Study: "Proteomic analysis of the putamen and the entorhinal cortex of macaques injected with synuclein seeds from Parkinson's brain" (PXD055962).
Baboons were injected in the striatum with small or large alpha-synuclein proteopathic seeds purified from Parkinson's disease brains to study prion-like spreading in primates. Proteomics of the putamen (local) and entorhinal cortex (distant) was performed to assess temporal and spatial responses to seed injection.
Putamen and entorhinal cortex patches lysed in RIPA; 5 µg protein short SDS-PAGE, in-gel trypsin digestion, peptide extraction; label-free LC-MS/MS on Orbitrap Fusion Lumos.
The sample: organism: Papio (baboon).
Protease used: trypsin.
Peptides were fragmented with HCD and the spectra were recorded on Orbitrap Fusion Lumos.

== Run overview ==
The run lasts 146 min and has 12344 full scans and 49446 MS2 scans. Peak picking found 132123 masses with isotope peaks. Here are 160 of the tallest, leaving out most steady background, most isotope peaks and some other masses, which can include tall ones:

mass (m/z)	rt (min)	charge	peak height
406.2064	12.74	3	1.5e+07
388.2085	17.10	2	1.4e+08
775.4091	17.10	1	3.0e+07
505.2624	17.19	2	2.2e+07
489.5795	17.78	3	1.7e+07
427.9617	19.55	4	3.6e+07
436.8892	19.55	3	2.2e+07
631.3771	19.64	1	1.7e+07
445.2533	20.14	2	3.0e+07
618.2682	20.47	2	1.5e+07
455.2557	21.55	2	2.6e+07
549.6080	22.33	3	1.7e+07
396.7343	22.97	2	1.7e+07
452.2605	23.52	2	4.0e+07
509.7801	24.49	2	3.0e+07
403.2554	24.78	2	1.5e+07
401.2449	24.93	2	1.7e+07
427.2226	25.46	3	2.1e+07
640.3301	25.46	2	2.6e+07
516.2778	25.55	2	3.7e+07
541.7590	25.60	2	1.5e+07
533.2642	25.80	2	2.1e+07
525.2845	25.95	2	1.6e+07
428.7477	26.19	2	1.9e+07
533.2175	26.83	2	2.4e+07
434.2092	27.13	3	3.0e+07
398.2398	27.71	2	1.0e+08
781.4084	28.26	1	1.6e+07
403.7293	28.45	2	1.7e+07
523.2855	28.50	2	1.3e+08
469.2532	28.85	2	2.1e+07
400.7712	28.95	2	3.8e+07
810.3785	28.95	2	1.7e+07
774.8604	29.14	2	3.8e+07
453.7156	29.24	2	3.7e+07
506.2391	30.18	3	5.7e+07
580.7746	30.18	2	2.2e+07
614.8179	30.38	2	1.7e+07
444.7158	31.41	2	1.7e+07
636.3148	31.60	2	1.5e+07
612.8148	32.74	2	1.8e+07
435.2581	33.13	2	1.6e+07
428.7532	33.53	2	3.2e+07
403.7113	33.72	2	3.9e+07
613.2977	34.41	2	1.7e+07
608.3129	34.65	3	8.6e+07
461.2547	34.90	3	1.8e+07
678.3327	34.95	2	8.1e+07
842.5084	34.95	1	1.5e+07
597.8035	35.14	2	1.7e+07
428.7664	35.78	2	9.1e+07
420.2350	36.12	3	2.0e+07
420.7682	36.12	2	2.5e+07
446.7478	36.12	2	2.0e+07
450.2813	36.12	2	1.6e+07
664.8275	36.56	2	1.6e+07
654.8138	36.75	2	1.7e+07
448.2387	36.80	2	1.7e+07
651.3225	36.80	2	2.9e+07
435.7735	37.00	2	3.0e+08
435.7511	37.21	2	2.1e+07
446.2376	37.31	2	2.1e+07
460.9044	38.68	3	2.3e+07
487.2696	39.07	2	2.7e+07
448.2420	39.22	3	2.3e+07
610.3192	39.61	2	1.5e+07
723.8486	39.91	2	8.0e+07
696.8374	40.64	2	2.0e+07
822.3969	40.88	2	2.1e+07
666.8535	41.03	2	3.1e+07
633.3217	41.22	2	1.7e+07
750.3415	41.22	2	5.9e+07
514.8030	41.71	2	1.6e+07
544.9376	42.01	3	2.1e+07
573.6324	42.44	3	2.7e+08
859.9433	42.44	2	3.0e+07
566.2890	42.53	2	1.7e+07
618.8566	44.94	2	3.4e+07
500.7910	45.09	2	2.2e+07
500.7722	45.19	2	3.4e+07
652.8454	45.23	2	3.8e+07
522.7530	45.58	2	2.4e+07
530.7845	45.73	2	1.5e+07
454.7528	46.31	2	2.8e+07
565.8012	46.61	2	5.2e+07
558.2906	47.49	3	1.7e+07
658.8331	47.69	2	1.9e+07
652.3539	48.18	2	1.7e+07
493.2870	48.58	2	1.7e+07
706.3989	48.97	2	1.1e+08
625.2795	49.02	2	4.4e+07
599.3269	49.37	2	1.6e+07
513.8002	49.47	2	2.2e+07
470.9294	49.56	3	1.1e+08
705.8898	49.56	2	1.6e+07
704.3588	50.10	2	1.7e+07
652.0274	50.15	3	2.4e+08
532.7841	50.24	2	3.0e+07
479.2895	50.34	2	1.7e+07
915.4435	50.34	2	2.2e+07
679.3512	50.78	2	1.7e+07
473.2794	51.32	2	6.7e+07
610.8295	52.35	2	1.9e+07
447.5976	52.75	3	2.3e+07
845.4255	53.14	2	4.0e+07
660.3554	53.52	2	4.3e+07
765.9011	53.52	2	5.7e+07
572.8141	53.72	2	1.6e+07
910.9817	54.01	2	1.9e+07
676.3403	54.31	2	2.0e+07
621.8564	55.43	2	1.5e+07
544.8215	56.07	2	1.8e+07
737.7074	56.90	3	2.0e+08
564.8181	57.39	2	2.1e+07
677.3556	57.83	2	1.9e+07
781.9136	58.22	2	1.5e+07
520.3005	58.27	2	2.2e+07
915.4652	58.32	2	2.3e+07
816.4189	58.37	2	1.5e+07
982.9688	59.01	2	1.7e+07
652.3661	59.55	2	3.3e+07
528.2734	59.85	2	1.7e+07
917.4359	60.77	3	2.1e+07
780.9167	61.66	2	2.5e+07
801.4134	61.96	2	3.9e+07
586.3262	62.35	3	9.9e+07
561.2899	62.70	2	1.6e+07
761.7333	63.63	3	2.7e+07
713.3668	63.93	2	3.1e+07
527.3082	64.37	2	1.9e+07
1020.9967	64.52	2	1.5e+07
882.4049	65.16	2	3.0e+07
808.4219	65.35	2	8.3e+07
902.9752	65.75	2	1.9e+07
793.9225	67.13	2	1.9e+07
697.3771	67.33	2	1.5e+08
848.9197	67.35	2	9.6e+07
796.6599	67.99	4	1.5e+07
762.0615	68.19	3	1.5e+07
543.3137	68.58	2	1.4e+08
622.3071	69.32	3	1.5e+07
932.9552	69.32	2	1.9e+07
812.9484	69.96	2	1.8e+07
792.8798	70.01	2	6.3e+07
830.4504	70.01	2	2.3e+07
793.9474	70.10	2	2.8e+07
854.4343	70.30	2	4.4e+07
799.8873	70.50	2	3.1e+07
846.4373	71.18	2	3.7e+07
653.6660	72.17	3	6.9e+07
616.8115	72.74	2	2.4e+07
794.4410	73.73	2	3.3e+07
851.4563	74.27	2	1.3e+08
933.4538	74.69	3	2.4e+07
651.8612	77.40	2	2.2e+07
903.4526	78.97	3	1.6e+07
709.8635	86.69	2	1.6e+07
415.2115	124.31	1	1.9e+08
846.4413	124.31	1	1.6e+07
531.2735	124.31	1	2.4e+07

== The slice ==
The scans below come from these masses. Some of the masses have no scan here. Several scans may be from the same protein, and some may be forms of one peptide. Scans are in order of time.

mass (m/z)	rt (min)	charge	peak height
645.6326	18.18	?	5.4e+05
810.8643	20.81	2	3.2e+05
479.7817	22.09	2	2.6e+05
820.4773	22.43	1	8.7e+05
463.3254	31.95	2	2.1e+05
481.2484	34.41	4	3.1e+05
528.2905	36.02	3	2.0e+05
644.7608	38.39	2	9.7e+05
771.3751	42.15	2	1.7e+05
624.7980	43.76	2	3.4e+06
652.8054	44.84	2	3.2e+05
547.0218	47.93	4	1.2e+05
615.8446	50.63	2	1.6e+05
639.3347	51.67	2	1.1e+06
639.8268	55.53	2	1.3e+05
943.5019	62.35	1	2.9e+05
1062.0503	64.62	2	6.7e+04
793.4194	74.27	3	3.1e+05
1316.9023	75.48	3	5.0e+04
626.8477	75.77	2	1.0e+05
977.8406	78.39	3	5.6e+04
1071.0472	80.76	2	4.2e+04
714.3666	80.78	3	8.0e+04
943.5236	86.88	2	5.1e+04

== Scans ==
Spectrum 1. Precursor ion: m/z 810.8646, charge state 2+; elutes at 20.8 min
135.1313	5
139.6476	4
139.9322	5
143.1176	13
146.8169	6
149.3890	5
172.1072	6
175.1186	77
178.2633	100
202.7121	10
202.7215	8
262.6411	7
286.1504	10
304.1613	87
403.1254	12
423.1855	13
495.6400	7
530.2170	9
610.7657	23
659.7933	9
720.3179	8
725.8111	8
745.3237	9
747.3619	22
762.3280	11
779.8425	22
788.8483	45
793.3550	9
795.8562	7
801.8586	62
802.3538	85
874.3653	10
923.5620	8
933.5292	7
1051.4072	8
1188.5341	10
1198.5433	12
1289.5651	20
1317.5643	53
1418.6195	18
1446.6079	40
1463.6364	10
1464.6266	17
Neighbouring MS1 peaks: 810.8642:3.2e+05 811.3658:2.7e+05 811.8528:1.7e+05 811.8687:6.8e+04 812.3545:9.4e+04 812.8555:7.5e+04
Proposed peptides:
* AVTEQGHELSNEER + a sodium ion in place of a proton (+21.982 Da) (site open), 90%
Fragment ions:
143.12 → a2
175.12 → y1
286.15 → y2-H2O
304.16 → y2
423.19 → b4
530.22 → y4-NH3
725.81 → y12 2+
745.32 → b7
747.36 → y6
801.86 → prec-H2O 2+
802.35 → prec-NH3 2+
874.37 → b8
1188.53 → b11
1198.54 → y10
1289.57 → a12
1317.56 → b12
1418.62 → a13
1446.61 → b13

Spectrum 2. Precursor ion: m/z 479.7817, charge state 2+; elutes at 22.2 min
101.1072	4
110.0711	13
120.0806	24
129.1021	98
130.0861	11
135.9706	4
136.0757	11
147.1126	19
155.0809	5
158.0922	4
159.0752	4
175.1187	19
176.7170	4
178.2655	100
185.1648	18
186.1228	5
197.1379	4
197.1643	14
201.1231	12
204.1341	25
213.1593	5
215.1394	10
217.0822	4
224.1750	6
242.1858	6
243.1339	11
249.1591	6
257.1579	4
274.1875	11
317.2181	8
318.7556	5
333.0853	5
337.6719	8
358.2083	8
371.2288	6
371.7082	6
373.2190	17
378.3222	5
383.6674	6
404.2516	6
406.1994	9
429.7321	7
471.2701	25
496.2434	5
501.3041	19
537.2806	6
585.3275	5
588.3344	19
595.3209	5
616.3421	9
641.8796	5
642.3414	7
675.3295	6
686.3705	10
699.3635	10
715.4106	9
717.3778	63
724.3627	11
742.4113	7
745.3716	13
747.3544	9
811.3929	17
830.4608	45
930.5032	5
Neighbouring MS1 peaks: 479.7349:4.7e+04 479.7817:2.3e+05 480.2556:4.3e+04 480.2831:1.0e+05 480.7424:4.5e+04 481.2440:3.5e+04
Proposed peptides:
* KIESPSLGK, 99%
Fragment ions:
101.11 → a1
129.10 → y1-H2O
130.09 → y1-NH3
147.11 → y1
186.12 → y2-H2O
204.13 → y2
224.18 → b2-H2O
242.19 → b2
317.22 → y3
371.23 → b3
404.25 → y4
471.27 → prec-NH3 2+
501.30 → y5
588.33 → y6
642.34 → b6
699.36 → y7-H2O
717.38 → y7
830.46 → y8

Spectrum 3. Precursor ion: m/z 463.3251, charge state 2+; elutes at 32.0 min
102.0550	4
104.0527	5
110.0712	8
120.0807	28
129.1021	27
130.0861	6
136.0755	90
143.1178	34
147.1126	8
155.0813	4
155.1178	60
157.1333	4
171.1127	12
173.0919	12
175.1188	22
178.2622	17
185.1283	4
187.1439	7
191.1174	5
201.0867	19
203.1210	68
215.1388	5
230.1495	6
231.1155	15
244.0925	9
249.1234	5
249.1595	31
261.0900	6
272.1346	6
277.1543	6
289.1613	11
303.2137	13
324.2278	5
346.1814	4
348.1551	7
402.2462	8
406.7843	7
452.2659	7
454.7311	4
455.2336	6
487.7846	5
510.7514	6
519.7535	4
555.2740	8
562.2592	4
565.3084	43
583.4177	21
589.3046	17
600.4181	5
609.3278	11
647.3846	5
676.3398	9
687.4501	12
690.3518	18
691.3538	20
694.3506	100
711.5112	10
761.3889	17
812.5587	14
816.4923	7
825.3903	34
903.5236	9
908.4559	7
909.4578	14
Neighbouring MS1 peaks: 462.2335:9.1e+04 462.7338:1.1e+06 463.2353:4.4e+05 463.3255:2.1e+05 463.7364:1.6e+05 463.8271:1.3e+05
Proposed peptides:
* ITKPLLLK, 90%
Fragment ions:
129.10 → y1-H2O
130.09 → y1-NH3
147.11 → y1
187.14 → a2
215.14 → b2
406.78 → y7 2+
583.42 → y5
711.51 → y6
812.56 → y7
Apparently also in the isolation window: VMEYINR [z=2] - y1 175.12, b2 231.12, y2 289.16, y3 402.25, y4 565.31, y5 694.35, y6 825.39

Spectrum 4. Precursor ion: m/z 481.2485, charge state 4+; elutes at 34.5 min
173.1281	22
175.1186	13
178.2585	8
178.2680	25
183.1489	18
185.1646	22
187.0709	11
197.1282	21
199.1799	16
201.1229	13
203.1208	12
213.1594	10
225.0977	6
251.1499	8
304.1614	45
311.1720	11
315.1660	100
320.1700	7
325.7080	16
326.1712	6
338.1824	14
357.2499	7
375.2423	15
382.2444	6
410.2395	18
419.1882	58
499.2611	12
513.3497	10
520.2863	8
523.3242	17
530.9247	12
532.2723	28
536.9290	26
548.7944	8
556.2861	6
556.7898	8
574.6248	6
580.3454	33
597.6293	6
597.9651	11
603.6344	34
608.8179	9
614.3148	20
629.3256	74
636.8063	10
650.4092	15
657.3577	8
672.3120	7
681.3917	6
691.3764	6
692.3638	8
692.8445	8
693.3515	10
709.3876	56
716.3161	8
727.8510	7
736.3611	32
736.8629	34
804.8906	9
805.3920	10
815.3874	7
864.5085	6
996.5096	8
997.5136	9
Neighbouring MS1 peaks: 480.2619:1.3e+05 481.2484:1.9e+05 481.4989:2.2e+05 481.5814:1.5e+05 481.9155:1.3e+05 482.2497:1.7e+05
Proposed peptides:
* LSLHSLC[Carbamidomethyl]SC[Carbamidomethyl]DVHRPLK, 99%
Fragment ions:
173.13 → a2
201.12 → b2
320.17 → int(SLH-H2O)
325.71 → y5 2+
338.18 → int(SLH)
357.25 → y3
375.24 → y6 2+
513.35 → y4
520.29 → b5-H2O
536.93 → y13 3+
556.29 → y9 2+
556.79 → y9 2+ isotope
574.62 → y14 3+
603.63 → y15 3+
650.41 → y5
692.84 → y11 2+
693.35 → y11 2+ isotope
727.85 → y12-NH3 2+
736.36 → y12 2+
736.86 → y12 2+ isotope
804.89 → y13 2+
805.39 → y13 2+ isotope
864.51 → y7

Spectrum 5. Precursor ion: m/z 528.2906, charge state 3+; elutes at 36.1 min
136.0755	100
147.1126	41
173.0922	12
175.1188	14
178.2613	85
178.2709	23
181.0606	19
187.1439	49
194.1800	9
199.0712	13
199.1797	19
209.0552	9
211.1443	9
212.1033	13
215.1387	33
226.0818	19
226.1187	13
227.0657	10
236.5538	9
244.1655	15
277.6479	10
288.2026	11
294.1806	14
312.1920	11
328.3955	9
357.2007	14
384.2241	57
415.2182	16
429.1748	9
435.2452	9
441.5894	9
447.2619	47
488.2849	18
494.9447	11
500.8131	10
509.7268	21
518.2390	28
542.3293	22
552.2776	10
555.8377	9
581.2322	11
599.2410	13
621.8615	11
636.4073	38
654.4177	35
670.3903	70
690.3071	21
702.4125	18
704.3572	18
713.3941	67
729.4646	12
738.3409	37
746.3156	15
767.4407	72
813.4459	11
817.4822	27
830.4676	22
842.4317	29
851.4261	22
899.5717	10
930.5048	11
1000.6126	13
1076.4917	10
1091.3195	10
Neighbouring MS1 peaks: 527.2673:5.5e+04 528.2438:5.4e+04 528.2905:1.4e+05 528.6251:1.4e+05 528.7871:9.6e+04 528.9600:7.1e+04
Proposed peptides:
* ENPNQTAVIKPFPK, 99%
Fragment ions:
147.11 → y1
226.08 → b2-H2O
227.07 → b2-NH3
244.17 → y2
447.26 → y12 3+
488.28 → y4
500.81 → y9 2+
555.84 → y10-H2O 2+
621.86 → y11 2+
670.39 → y12 2+
729.46 → y6
899.57 → y8
1000.61 → y9

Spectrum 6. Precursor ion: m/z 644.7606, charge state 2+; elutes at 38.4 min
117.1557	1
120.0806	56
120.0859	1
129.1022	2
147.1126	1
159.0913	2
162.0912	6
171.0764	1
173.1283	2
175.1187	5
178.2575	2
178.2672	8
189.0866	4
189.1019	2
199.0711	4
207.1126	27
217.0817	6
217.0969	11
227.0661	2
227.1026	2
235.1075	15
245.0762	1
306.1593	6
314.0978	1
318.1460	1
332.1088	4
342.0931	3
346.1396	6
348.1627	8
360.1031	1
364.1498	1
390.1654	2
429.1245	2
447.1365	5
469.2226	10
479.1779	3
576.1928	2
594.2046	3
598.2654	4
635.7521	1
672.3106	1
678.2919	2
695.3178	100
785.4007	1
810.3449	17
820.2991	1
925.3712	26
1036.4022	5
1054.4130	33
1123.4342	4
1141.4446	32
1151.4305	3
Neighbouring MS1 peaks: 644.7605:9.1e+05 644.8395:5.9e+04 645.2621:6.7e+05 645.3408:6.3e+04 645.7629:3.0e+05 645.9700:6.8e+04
Proposed peptides:
* FSEDDPEYMR, 99%
Fragment ions:
120.08 → F immonium
175.12 → y1
189.09 → int(SE-CO)
199.07 → int(SE-H2O)
207.11 → a2
217.08 → int(SE)
217.10 → b2-H2O
227.07 → int(ED-H2O)
227.10 → int(PE)
235.11 → b2
245.08 → int(ED)
306.16 → y2
314.10 → int(SED-H2O)
332.11 → int(SED)
342.09 → int(EDD-H2O)
346.14 → b3-H2O
348.16 → y5 2+
360.10 → int(EDD)
364.15 → b3
390.17 → int(PEY)
447.14 → int(SEDD)
469.22 → y3
479.18 → b4
576.19 → b5-H2O
594.20 → b5
598.27 → y4
635.75 → prec-H2O 2+
678.29 → y5-NH3
695.32 → y5
810.34 → y6
820.30 → b7
925.37 → y7
1036.40 → y8-H2O
1054.41 → y8
1123.43 → y9-H2O
1141.44 → y9

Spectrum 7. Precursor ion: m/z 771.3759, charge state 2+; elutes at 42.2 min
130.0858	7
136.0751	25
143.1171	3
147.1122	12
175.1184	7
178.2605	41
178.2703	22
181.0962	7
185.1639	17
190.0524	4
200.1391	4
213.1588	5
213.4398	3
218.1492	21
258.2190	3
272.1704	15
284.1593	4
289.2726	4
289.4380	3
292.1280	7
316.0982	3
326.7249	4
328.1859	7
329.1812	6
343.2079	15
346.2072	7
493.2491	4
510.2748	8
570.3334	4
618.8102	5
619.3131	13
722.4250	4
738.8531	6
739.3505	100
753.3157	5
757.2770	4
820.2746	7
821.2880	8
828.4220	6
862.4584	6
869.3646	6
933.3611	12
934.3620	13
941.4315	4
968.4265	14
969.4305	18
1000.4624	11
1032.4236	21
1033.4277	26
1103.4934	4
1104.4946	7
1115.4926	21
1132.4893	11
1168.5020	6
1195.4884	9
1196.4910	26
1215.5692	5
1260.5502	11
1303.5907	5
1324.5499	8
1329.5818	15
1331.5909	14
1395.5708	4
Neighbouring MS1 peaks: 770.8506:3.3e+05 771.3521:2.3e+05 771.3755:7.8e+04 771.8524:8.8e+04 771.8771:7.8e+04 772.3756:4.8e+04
Proposed peptides:
* LVDVDGDEEAGVPAR, 99%
Fragment ions:
175.12 → y1
185.16 → a2
213.16 → b2
328.19 → b3
343.21 → y3
570.33 → y6
828.42 → y8
1000.46 → y10
1115.49 → y11
1329.58 → y13

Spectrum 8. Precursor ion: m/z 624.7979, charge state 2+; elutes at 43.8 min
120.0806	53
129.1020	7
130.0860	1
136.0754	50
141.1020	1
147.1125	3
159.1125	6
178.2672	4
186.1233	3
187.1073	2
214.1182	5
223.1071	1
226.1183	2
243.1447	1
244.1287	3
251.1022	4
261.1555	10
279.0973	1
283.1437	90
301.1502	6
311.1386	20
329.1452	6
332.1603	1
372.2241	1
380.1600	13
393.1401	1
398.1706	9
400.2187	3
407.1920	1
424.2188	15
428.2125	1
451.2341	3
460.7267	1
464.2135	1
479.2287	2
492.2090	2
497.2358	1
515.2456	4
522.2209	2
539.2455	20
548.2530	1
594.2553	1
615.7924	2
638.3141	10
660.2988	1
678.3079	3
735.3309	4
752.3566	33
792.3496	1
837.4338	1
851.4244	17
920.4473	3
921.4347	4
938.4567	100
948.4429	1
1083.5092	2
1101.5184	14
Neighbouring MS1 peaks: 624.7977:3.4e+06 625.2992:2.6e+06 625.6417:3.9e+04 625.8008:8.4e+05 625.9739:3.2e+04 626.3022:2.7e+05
Proposed peptides:
* FYSVNVDYNK, 99%
Fragment ions:
120.08 → F immonium
129.10 → y1-H2O
130.09 → y1-NH3
136.08 → Y immonium
147.11 → y1
159.11 → int(SV-CO)
186.12 → int(VN-CO)
187.11 → int(SV)
214.12 → int(VN)
223.11 → int(YS-CO)
243.14 → y2-H2O
244.13 → y2-NH3
251.10 → int(YS)
261.16 → y2
279.10 → int(DY)
283.14 → a2
301.15 → int(SVN)
311.14 → b2
329.15 → int(NVD)
380.16 → b3-H2O
393.14 → int(DYN)
398.17 → b3
400.22 → int(SVNV)
407.19 → y3-NH3
424.22 → y3
428.21 → int(VNVD)
460.73 → y8-H2O 2+
464.21 → int(YSVN)
479.23 → b4-H2O
492.21 → int(NVDY)
497.24 → b4
522.22 → y4-NH3
539.25 → y4
594.26 → b5-NH3
615.79 → prec-H2O 2+
638.31 → y5
735.33 → y6-NH3
752.36 → y6
851.42 → y7
920.45 → y8-H2O
921.43 → y8-NH3
938.46 → y8
1083.51 → y9-H2O
1101.52 → y9

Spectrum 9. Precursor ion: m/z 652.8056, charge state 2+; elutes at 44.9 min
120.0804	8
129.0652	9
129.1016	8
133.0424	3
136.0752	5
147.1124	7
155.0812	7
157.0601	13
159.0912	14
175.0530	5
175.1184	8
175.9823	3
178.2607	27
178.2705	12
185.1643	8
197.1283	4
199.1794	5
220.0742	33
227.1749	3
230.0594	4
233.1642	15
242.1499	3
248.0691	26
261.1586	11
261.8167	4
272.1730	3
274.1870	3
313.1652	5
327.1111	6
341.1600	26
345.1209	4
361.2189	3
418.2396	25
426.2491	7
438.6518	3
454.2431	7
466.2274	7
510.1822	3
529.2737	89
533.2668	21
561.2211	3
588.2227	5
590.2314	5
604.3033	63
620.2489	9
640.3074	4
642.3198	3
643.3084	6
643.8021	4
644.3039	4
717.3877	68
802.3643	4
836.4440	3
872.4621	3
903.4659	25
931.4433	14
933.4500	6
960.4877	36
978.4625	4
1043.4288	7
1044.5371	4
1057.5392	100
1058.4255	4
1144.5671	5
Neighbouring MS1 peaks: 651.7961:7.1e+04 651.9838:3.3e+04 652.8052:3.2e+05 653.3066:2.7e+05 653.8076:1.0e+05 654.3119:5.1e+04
Proposed peptides:
* C[Carbamidomethyl]SPGWLADGSVR, 99%
Fragment ions:
133.04 → a1
155.08 → int(PG)
159.09 → W immonium
175.12 → y1
220.07 → a2
230.06 → b2-H2O
248.07 → b2
274.19 → y2
327.11 → b3-H2O
341.16 → int(PGW)
345.12 → b3
361.22 → y3
418.24 → y4
454.24 → int(PGWL)
529.27 → y10 2+
533.27 → y5
588.22 → b5
604.30 → y6
640.31 → int(PGWLAD)
643.80 → prec-H2O 2+
644.30 → prec-H2O 2+ isotope
717.39 → y7
903.47 → y8
960.49 → y9
1057.54 → y10
1144.57 → y11

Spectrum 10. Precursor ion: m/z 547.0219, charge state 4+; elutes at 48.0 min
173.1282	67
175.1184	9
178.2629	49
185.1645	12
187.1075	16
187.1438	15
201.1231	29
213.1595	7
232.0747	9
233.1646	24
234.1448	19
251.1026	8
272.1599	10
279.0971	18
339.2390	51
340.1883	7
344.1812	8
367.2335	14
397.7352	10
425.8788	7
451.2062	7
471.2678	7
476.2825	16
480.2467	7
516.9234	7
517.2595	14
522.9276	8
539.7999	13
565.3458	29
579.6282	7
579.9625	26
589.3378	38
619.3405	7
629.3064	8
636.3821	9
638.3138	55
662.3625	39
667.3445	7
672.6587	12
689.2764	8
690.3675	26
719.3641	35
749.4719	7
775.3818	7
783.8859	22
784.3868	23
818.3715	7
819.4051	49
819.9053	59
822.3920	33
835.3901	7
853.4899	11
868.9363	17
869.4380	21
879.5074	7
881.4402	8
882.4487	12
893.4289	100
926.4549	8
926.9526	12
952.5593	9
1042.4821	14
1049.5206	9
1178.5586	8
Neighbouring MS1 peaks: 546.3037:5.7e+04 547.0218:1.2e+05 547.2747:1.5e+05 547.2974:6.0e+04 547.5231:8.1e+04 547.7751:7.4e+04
Proposed peptides:
* GLYDVAETEEHFPAPTRPR, 99%
Fragment ions:
175.12 → y1
397.74 → y7 2+
471.27 → y8 2+
522.93 → y13 3+
539.80 → y9 2+
579.63 → y15 3+
719.36 → y12 2+
775.38 → y13-NH3 2+
783.89 → y13 2+
784.39 → y13 2+ isotope
819.41 → y14 2+
819.91 → y14 2+ isotope
868.94 → y15 2+
869.44 → y15 2+ isotope
926.45 → y16 2+
926.95 → y16 2+ isotope

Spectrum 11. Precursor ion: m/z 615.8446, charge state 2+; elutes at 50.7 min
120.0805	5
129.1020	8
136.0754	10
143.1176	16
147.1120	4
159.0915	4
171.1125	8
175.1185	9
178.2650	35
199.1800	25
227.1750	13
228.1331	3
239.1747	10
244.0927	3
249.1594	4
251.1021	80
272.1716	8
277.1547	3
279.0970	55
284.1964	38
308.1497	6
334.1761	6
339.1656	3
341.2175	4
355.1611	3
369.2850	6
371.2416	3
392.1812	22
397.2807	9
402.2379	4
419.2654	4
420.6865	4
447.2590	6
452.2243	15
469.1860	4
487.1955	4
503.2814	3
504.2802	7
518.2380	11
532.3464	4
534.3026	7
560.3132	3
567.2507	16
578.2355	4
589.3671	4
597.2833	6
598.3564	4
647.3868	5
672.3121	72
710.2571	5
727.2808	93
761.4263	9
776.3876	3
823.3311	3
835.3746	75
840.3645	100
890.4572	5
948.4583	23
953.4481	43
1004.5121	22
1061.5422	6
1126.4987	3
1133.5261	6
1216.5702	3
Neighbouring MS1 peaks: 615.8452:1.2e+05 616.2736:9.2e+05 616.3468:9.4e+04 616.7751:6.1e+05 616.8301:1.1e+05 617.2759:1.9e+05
Proposed peptides:
* LLNENLYVPR, 90%
Fragment ions:
136.08 → Y immonium
175.12 → y1
199.18 → a2
227.18 → b2
272.17 → y2
341.22 → b3
371.24 → y3
534.30 → y4
647.39 → y5
761.43 → y6
1004.51 → y8
Apparently also in the isolation window: GILLYGPPGC[Carbamidomethyl]GK [z=2] - y1 147.11, b2 171.11, b3 284.20, b4 397.28, y5 518.24, y7 672.31, y8 835.37, y9 948.46, y10 1061.54

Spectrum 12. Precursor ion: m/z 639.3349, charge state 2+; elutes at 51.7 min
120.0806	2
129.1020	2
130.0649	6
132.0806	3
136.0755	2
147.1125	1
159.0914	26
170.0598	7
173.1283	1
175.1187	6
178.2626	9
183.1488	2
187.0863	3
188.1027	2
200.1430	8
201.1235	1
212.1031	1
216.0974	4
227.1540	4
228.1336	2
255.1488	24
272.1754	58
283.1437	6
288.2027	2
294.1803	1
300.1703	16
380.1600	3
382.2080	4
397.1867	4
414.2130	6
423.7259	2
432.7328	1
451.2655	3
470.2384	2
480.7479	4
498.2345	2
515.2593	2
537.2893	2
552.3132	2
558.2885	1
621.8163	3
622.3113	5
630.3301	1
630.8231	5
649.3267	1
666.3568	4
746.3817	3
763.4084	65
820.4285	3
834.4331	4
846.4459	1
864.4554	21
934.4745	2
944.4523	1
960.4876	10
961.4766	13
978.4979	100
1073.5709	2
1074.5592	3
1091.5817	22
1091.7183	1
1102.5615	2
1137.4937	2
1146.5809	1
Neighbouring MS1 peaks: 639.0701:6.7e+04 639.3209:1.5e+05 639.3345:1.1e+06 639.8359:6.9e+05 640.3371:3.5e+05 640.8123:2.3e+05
Proposed peptides:
* WLNTPNTYLR, 99%
Fragment ions:
136.08 → Y immonium
159.09 → W immonium
175.12 → y1
188.10 → int(NT-CO)
212.10 → int(PN)
216.10 → int(NT)
228.13 → int(LN)
272.18 → a2
288.20 → y2
300.17 → b2
382.21 → y6 2+
397.19 → b3-NH3
414.21 → b3
423.73 → y7-H2O 2+
432.73 → y7 2+
451.27 → y3
480.75 → y8-H2O 2+
498.23 → b4-NH3
515.26 → b4
537.29 → y9-H2O 2+
552.31 → y4
630.33 → prec-H2O 2+
630.82 → prec-NH3 2+
649.33 → y5-NH3
666.36 → y5
746.38 → y6-NH3
763.41 → y6
846.45 → y7-H2O
864.46 → y7
960.49 → y8-H2O
961.48 → y8-NH3
978.50 → y8
1073.57 → y9-H2O
1074.56 → y9-NH3
1091.58 → y9

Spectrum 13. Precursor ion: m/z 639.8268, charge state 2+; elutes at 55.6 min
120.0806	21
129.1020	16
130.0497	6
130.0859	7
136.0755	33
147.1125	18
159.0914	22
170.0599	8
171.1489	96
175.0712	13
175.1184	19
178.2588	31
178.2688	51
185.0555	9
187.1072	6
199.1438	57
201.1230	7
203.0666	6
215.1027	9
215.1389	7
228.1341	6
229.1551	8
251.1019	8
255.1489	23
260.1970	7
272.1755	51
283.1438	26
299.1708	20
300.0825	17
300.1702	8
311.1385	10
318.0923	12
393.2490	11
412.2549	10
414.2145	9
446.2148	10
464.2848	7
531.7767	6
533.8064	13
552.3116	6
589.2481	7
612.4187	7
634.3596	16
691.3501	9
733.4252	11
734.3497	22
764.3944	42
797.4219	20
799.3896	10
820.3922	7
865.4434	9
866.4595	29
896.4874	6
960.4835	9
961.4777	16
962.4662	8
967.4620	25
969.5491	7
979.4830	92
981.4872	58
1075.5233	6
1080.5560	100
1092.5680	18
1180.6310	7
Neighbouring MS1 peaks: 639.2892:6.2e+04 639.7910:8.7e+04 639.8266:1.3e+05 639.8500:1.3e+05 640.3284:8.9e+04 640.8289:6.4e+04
Compared with scan 12, the neutral mass is about 0.98 Da heavier. Shared peaks include that scan's b2, b3, y1 and y4. Shifted by that mass: that scan's y6 to 764.39, y7 to 865.44, y8 to 979.48, y9 to 1092.57.
Proposed peptides:
* WLNTPN[Deamidated]TYLR, 98%
Fragment ions:
136.08 → Y immonium
159.09 → W immonium
175.12 → y1
272.18 → a2
300.17 → b2
414.21 → b3
552.31 → y4
764.39 → y6
865.44 → y7
961.48 → y8-H2O
962.47 → y8-NH3
979.48 → y8
1092.57 → y9

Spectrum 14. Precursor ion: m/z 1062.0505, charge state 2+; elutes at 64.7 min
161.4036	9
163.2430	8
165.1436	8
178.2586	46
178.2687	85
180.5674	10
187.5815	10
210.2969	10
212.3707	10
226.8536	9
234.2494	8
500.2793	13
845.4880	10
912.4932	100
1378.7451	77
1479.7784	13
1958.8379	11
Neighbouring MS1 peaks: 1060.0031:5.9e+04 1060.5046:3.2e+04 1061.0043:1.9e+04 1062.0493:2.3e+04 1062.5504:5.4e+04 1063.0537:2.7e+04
Proposed peptides:
* SVATGPMTPQAAVPPAFPEVR, 60%
Fragment ions:
500.28 → y4
912.49 → y8
1378.75 → y13
1479.78 → y14

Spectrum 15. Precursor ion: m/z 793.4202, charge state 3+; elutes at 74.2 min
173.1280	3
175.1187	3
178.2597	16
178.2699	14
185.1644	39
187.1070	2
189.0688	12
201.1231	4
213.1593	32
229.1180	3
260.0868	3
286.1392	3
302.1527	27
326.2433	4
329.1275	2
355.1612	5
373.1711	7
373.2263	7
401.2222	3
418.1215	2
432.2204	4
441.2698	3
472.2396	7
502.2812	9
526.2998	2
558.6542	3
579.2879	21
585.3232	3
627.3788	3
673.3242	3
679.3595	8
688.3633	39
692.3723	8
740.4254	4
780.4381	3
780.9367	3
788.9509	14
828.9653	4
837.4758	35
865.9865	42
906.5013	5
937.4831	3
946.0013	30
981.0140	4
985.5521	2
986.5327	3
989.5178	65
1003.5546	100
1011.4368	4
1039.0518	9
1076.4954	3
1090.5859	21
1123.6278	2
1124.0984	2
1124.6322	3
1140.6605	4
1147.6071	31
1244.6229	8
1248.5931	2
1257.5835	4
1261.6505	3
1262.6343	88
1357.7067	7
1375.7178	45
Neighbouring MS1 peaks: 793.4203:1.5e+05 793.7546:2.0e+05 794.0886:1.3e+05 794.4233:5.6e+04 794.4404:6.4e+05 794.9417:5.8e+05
Proposed peptides:
* MGLVSC[Carbamidomethyl]GPPPELPLAQVFGRPR, 99%
Fragment ions:
175.12 → y1
189.07 → b2
302.15 → b3
373.23 → a4
401.22 → b4
432.22 → int(QVFG)
627.38 → y11 2+
740.43 → y13 2+
780.44 → y14-NH3 2+
780.94 → y14-NH3 2+ isotope
788.95 → y14 2+
828.97 → y15-NH3 2+
837.48 → y15 2+
865.99 → y16 2+
937.48 → y17-NH3 2+
946.00 → y17 2+
989.52 → y18 2+
1039.05 → y19 2+
1123.63 → y10-NH3
1124.10 → y21 2+
1124.63 → y10-NH3 isotope
1140.66 → y10

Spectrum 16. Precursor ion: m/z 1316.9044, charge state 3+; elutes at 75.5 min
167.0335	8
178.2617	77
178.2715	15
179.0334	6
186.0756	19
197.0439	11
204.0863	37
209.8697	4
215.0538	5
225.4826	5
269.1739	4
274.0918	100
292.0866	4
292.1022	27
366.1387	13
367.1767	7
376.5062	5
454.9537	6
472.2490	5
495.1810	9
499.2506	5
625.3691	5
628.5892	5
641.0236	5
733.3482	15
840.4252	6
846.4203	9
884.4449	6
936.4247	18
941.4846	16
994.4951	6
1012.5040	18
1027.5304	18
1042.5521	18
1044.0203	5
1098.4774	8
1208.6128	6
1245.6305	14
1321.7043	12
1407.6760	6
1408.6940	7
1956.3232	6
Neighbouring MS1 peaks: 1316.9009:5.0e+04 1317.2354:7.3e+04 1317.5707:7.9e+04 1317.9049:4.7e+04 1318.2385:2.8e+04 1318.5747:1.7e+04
Proposed peptides: unknown

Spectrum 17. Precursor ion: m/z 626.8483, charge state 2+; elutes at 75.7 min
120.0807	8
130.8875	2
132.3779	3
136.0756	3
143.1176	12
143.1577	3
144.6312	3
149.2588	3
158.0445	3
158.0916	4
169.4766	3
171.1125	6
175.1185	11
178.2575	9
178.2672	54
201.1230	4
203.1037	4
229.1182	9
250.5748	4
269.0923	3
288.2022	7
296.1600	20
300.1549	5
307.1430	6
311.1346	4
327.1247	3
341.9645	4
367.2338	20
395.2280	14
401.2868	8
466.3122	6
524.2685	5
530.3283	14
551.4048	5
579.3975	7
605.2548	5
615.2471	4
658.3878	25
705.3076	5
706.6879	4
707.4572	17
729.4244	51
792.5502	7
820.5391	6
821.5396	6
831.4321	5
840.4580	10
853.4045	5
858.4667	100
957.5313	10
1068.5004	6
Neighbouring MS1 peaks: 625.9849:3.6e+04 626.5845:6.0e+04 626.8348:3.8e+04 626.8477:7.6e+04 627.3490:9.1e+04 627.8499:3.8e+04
Proposed peptides:
* [Gln->pyro-Glu]-QIAVEAQEILR, 99%
Fragment ions:
143.12 → int(AV-CO)
158.09 → y1-NH3
171.11 → int(AV)
175.12 → y1
201.12 → int(VE-CO)
229.12 → int(VE)
288.20 → y2
296.16 → b3
300.15 → int(AVE)
367.23 → a4
395.23 → b4
401.29 → y3
524.27 → b5
530.33 → y4
658.39 → y5
729.42 → y6
840.46 → y7-H2O
858.47 → y7
957.53 → y8

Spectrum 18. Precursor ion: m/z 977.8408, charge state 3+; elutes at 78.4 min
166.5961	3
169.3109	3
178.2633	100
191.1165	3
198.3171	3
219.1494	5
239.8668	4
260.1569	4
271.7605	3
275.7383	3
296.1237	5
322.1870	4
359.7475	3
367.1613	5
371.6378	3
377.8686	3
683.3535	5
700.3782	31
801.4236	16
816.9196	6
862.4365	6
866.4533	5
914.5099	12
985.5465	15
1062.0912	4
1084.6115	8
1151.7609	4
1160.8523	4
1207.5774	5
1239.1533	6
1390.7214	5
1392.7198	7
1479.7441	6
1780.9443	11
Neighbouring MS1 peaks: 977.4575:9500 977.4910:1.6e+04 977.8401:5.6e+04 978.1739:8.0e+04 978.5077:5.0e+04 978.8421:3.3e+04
Proposed peptides:
* ESPAAGPEAAAAKPDLEELVALTPPSPFR, 90%
Fragment ions:
296.12 → b3-H2O
322.19 → y2
367.16 → b4-H2O
683.35 → y6-NH3
700.38 → y6
801.42 → y7
914.51 → y8
985.55 → y9
1084.61 → y10
1392.72 → y28-H2O 2+
1780.94 → y16

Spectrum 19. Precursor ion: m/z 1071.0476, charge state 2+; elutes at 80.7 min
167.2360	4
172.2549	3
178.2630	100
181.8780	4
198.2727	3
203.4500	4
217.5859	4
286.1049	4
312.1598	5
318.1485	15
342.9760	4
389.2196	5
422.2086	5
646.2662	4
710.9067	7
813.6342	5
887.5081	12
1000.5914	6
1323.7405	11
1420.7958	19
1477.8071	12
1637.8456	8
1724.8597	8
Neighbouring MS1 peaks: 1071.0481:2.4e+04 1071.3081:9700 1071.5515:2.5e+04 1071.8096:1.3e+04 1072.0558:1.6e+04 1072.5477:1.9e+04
Proposed peptides:
* M[Oxidation]GLVSC[Carbamidomethyl]GPPPELPLAQVFGR, 90%
Fragment ions:
318.15 → b3
646.27 → b6-H2O
710.91 → y13 2+
887.51 → y8
1000.59 → y9
1323.74 → y12
1420.80 → y13
1477.81 → y14
1637.85 → y15
1724.86 → y16

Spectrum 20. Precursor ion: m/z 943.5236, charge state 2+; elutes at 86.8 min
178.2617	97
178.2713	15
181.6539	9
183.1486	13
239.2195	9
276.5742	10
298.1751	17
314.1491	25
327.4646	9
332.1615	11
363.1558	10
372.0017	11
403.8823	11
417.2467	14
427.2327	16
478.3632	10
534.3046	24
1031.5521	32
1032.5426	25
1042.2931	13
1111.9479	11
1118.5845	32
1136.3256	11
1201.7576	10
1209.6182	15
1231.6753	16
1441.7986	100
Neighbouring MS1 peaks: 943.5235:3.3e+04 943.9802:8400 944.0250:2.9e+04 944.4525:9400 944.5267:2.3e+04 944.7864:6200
Proposed peptides:
* FPSLPILSPALTDVPYR, 90%
Fragment ions:
298.18 → int(PSL)
314.15 → b3-H2O
332.16 → b3
427.23 → b4-H2O
534.30 → y4
1031.55 → y9
1118.58 → y10
1231.68 → y11
1441.80 → y13

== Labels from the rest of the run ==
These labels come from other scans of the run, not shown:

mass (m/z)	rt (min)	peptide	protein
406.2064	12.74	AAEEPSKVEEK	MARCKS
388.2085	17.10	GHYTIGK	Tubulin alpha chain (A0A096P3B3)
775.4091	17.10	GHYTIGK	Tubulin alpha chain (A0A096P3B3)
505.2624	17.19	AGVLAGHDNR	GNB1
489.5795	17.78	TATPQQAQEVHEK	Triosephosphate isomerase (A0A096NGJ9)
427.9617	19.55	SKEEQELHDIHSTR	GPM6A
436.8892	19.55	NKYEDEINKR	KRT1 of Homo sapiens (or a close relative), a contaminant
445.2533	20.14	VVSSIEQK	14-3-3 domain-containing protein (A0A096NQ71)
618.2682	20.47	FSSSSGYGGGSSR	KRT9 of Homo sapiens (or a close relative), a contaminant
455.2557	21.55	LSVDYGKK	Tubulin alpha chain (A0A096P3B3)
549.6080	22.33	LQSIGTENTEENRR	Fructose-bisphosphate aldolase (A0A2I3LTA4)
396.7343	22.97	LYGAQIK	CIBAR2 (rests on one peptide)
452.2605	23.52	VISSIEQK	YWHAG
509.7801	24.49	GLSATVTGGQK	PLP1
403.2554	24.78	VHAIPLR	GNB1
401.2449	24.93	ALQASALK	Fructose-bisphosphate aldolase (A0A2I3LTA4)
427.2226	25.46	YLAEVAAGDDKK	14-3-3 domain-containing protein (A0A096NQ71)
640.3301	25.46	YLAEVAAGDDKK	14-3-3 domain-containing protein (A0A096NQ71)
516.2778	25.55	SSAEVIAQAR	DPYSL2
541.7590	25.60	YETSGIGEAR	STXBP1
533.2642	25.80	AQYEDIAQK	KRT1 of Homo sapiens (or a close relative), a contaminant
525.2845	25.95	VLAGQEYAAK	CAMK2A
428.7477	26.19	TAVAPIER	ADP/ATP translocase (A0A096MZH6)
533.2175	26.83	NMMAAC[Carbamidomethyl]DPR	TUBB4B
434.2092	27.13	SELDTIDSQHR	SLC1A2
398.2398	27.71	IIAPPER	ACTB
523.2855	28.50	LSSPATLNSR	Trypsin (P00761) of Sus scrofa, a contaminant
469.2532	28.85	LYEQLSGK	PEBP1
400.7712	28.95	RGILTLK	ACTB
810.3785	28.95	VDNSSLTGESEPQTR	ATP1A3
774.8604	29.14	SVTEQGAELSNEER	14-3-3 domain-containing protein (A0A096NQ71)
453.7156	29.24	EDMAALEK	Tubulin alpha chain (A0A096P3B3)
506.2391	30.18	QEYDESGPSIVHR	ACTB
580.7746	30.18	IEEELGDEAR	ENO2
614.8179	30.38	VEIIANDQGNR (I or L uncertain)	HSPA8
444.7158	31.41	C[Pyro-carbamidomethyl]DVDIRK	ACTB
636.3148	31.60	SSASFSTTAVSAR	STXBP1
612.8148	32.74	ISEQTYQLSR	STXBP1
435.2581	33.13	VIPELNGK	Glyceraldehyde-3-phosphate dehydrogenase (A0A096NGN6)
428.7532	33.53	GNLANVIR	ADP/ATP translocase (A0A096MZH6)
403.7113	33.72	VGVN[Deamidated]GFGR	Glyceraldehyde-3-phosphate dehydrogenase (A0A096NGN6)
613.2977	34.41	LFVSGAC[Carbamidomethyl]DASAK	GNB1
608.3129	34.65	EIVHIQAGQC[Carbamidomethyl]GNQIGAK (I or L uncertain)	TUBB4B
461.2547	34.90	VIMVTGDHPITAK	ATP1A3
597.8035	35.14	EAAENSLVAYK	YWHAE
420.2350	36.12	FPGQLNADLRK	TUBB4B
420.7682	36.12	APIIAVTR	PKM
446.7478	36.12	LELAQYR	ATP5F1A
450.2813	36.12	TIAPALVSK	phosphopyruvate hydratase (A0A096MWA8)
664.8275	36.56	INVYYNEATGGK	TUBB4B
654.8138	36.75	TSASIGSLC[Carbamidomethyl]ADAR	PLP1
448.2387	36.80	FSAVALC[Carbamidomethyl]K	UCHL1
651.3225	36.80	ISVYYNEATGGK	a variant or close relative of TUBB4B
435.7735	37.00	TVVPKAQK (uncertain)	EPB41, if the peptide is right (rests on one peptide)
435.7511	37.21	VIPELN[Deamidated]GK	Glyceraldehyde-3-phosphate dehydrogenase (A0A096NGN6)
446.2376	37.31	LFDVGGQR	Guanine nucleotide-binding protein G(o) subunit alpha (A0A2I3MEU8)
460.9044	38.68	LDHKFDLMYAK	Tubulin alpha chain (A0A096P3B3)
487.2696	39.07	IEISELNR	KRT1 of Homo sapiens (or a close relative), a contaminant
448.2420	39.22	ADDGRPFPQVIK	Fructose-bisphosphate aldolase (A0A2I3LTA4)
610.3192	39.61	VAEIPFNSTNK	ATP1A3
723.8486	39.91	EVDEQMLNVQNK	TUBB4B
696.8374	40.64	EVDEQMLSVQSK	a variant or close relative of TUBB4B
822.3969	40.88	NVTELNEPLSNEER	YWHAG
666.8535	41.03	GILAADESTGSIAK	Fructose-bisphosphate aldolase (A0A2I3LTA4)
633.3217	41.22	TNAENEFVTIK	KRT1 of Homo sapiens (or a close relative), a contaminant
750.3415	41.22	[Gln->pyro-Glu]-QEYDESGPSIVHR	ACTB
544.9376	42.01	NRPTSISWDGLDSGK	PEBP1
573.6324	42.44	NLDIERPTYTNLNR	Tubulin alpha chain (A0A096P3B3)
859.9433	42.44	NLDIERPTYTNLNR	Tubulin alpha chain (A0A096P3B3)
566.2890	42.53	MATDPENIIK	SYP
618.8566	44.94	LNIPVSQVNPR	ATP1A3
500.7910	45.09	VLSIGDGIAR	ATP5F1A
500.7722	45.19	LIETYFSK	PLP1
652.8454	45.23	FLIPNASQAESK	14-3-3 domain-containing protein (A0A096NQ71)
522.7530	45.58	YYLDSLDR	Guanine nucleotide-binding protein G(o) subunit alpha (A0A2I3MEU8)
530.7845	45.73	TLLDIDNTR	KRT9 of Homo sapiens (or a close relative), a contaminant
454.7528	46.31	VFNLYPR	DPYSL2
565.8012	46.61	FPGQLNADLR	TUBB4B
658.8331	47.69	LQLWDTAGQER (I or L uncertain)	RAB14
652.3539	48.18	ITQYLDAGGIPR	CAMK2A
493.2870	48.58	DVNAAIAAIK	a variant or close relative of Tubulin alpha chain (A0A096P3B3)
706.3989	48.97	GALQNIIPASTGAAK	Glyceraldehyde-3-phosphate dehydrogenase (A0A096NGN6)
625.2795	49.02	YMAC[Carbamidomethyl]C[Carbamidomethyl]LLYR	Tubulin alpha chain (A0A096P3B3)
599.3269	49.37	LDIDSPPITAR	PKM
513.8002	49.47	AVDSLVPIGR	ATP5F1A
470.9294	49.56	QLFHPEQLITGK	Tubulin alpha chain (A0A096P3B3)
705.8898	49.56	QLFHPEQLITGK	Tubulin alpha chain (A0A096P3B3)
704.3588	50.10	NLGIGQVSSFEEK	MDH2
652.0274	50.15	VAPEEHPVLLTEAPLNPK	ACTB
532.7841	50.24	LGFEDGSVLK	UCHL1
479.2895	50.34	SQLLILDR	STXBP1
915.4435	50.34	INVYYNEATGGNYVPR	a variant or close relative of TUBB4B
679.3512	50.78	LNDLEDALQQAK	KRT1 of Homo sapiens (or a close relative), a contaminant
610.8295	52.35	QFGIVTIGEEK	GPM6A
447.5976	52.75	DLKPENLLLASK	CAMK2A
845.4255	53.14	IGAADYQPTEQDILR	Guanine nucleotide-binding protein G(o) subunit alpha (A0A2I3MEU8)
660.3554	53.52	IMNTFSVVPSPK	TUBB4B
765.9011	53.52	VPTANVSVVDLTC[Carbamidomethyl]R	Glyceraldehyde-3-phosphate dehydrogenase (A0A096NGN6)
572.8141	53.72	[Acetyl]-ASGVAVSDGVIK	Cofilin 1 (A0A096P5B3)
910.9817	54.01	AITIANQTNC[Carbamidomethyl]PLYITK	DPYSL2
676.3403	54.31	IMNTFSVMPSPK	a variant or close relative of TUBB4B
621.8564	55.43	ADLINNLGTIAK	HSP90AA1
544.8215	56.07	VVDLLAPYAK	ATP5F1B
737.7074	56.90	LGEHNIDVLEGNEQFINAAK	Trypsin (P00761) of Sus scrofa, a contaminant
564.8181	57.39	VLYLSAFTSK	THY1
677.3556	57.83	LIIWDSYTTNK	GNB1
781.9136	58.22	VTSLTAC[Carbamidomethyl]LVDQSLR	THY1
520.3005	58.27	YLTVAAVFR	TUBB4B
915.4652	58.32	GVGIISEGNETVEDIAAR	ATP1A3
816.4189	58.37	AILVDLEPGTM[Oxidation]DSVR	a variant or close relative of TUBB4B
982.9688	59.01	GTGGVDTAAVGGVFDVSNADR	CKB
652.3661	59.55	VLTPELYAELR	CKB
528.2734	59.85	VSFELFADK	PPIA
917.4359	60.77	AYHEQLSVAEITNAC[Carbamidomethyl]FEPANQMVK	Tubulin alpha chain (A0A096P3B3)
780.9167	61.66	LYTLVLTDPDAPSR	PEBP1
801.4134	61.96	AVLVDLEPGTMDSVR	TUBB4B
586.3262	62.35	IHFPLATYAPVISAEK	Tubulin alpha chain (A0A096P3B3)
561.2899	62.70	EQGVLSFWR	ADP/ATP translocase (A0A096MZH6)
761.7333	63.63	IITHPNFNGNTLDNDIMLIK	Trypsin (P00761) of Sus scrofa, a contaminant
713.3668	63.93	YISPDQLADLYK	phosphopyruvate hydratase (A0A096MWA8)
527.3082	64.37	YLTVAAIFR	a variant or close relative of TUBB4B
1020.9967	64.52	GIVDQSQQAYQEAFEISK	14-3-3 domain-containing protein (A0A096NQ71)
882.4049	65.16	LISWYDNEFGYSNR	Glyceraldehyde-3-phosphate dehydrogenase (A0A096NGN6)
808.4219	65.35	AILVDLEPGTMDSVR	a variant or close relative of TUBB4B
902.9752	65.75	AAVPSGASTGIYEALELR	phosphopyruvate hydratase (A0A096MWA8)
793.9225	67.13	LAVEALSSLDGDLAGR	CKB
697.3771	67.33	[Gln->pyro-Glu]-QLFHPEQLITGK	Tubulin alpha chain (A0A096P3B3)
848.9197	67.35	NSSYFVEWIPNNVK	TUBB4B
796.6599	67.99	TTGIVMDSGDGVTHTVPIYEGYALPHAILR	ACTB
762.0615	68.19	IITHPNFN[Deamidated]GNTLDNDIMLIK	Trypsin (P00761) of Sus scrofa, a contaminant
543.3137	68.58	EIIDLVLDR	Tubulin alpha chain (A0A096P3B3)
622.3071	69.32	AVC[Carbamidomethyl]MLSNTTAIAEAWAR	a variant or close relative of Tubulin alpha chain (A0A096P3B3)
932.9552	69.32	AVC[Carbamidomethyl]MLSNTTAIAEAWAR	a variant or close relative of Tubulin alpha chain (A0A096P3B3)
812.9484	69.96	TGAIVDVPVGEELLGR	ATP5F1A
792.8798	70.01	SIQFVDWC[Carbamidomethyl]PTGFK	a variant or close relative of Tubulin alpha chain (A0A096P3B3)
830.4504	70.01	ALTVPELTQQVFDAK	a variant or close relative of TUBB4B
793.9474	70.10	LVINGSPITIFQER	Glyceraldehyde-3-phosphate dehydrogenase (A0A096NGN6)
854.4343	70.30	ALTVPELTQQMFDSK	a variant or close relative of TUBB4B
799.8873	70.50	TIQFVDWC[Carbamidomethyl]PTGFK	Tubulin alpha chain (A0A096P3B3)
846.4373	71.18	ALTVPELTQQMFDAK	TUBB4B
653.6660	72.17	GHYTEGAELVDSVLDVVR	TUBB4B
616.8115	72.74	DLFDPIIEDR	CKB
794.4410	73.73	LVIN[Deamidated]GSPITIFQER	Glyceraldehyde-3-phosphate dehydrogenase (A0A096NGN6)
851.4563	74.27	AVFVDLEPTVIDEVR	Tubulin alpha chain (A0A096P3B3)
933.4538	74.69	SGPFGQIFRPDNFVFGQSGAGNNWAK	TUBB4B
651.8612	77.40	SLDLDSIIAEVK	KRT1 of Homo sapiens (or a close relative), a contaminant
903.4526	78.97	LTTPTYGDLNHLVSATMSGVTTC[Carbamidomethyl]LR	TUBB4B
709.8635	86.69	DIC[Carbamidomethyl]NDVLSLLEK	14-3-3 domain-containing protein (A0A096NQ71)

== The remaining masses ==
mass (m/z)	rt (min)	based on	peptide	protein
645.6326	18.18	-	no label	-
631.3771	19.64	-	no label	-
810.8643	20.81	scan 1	AVTEQGHELSNEER with a sodium ion in place of a proton (+21.982 Da); the site is not settled	YWHAB
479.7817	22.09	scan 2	KIESPSLGK	GPRIN1
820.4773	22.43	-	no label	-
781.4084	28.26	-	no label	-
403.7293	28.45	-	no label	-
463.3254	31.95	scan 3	ITKPLLLK	CPNE6
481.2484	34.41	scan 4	LSLHSLC[Carbamidomethyl]SC[Carbamidomethyl]DVHRPLK	CPNE6
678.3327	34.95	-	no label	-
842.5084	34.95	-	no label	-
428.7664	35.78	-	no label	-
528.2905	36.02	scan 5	ENPNQTAVIKPFPK	GRM5
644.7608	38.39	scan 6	FSEDDPEYMR	ADD2
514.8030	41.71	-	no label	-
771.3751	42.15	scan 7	LVDVDGDEEAGVPAR	RASAL1
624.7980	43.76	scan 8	FYSVNVDYNK	Cytochrome c oxidase subunit NDUFA4 (A0A2I3NBB8)
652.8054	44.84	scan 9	C[Carbamidomethyl]SPGWLADGSVR	BCAN
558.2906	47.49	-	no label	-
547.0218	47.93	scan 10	GLYDVAETEEHFPAPTRPR	GRM5
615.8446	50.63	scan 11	LLNENLYVPR	TFRC
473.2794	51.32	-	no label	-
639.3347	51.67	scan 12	WLNTPNTYLR	ADD2
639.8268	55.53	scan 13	WLNTPN[Deamidated]TYLR	ADD2
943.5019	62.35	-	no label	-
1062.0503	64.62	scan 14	SVATGPMTPQAAVPPAFPEVR (uncertain)	GPRIN1, if the peptide is right
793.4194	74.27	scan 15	MGLVSC[Carbamidomethyl]GPPPELPLAQVFGRPR	BCAN
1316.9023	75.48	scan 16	no label	-
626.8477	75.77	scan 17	[Gln->pyro-Glu]-QIAVEAQEILR	FLOT2
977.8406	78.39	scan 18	ESPAAGPEAAAAKPDLEELVALTPPSPFR	GRM5
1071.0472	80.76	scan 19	M[Oxidation]GLVSC[Carbamidomethyl]GPPPELPLAQVFGR	BCAN
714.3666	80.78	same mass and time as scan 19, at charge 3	M[Oxidation]GLVSC[Carbamidomethyl]GPPPELPLAQVFGR	BCAN
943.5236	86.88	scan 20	FPSLPILSPALTDVPYR	AGL
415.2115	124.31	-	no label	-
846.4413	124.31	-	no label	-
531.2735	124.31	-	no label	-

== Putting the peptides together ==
- Scans 3 and 4: 2 peptides of Copine-6 (CPNE6, A0A2I3MXI4, Papio anubis). These scans cover residues 178-185 and 264-279 of its 612 residues.
- Scans 5, 10 and 18: 3 peptides of Metabotropic glutamate receptor 5 (GRM5, A0A096MW30, Papio anubis). These scans cover residues 941-954, 999-1017 and 1142-1170 of its 1212 residues.
- Scans 6, 12 and 13: 2 peptides of Adducin 2 (ADD2, A0A096N0H9, Papio anubis). These scans cover residues 24-33 and 433-442 of its 726 residues.
- Scans 9, 15 and 19: 3 peptides of Brevican core protein (BCAN, A0A096NDK6, Papio anubis). These scans cover residues 346-357 and 854-875 of its 962 residues.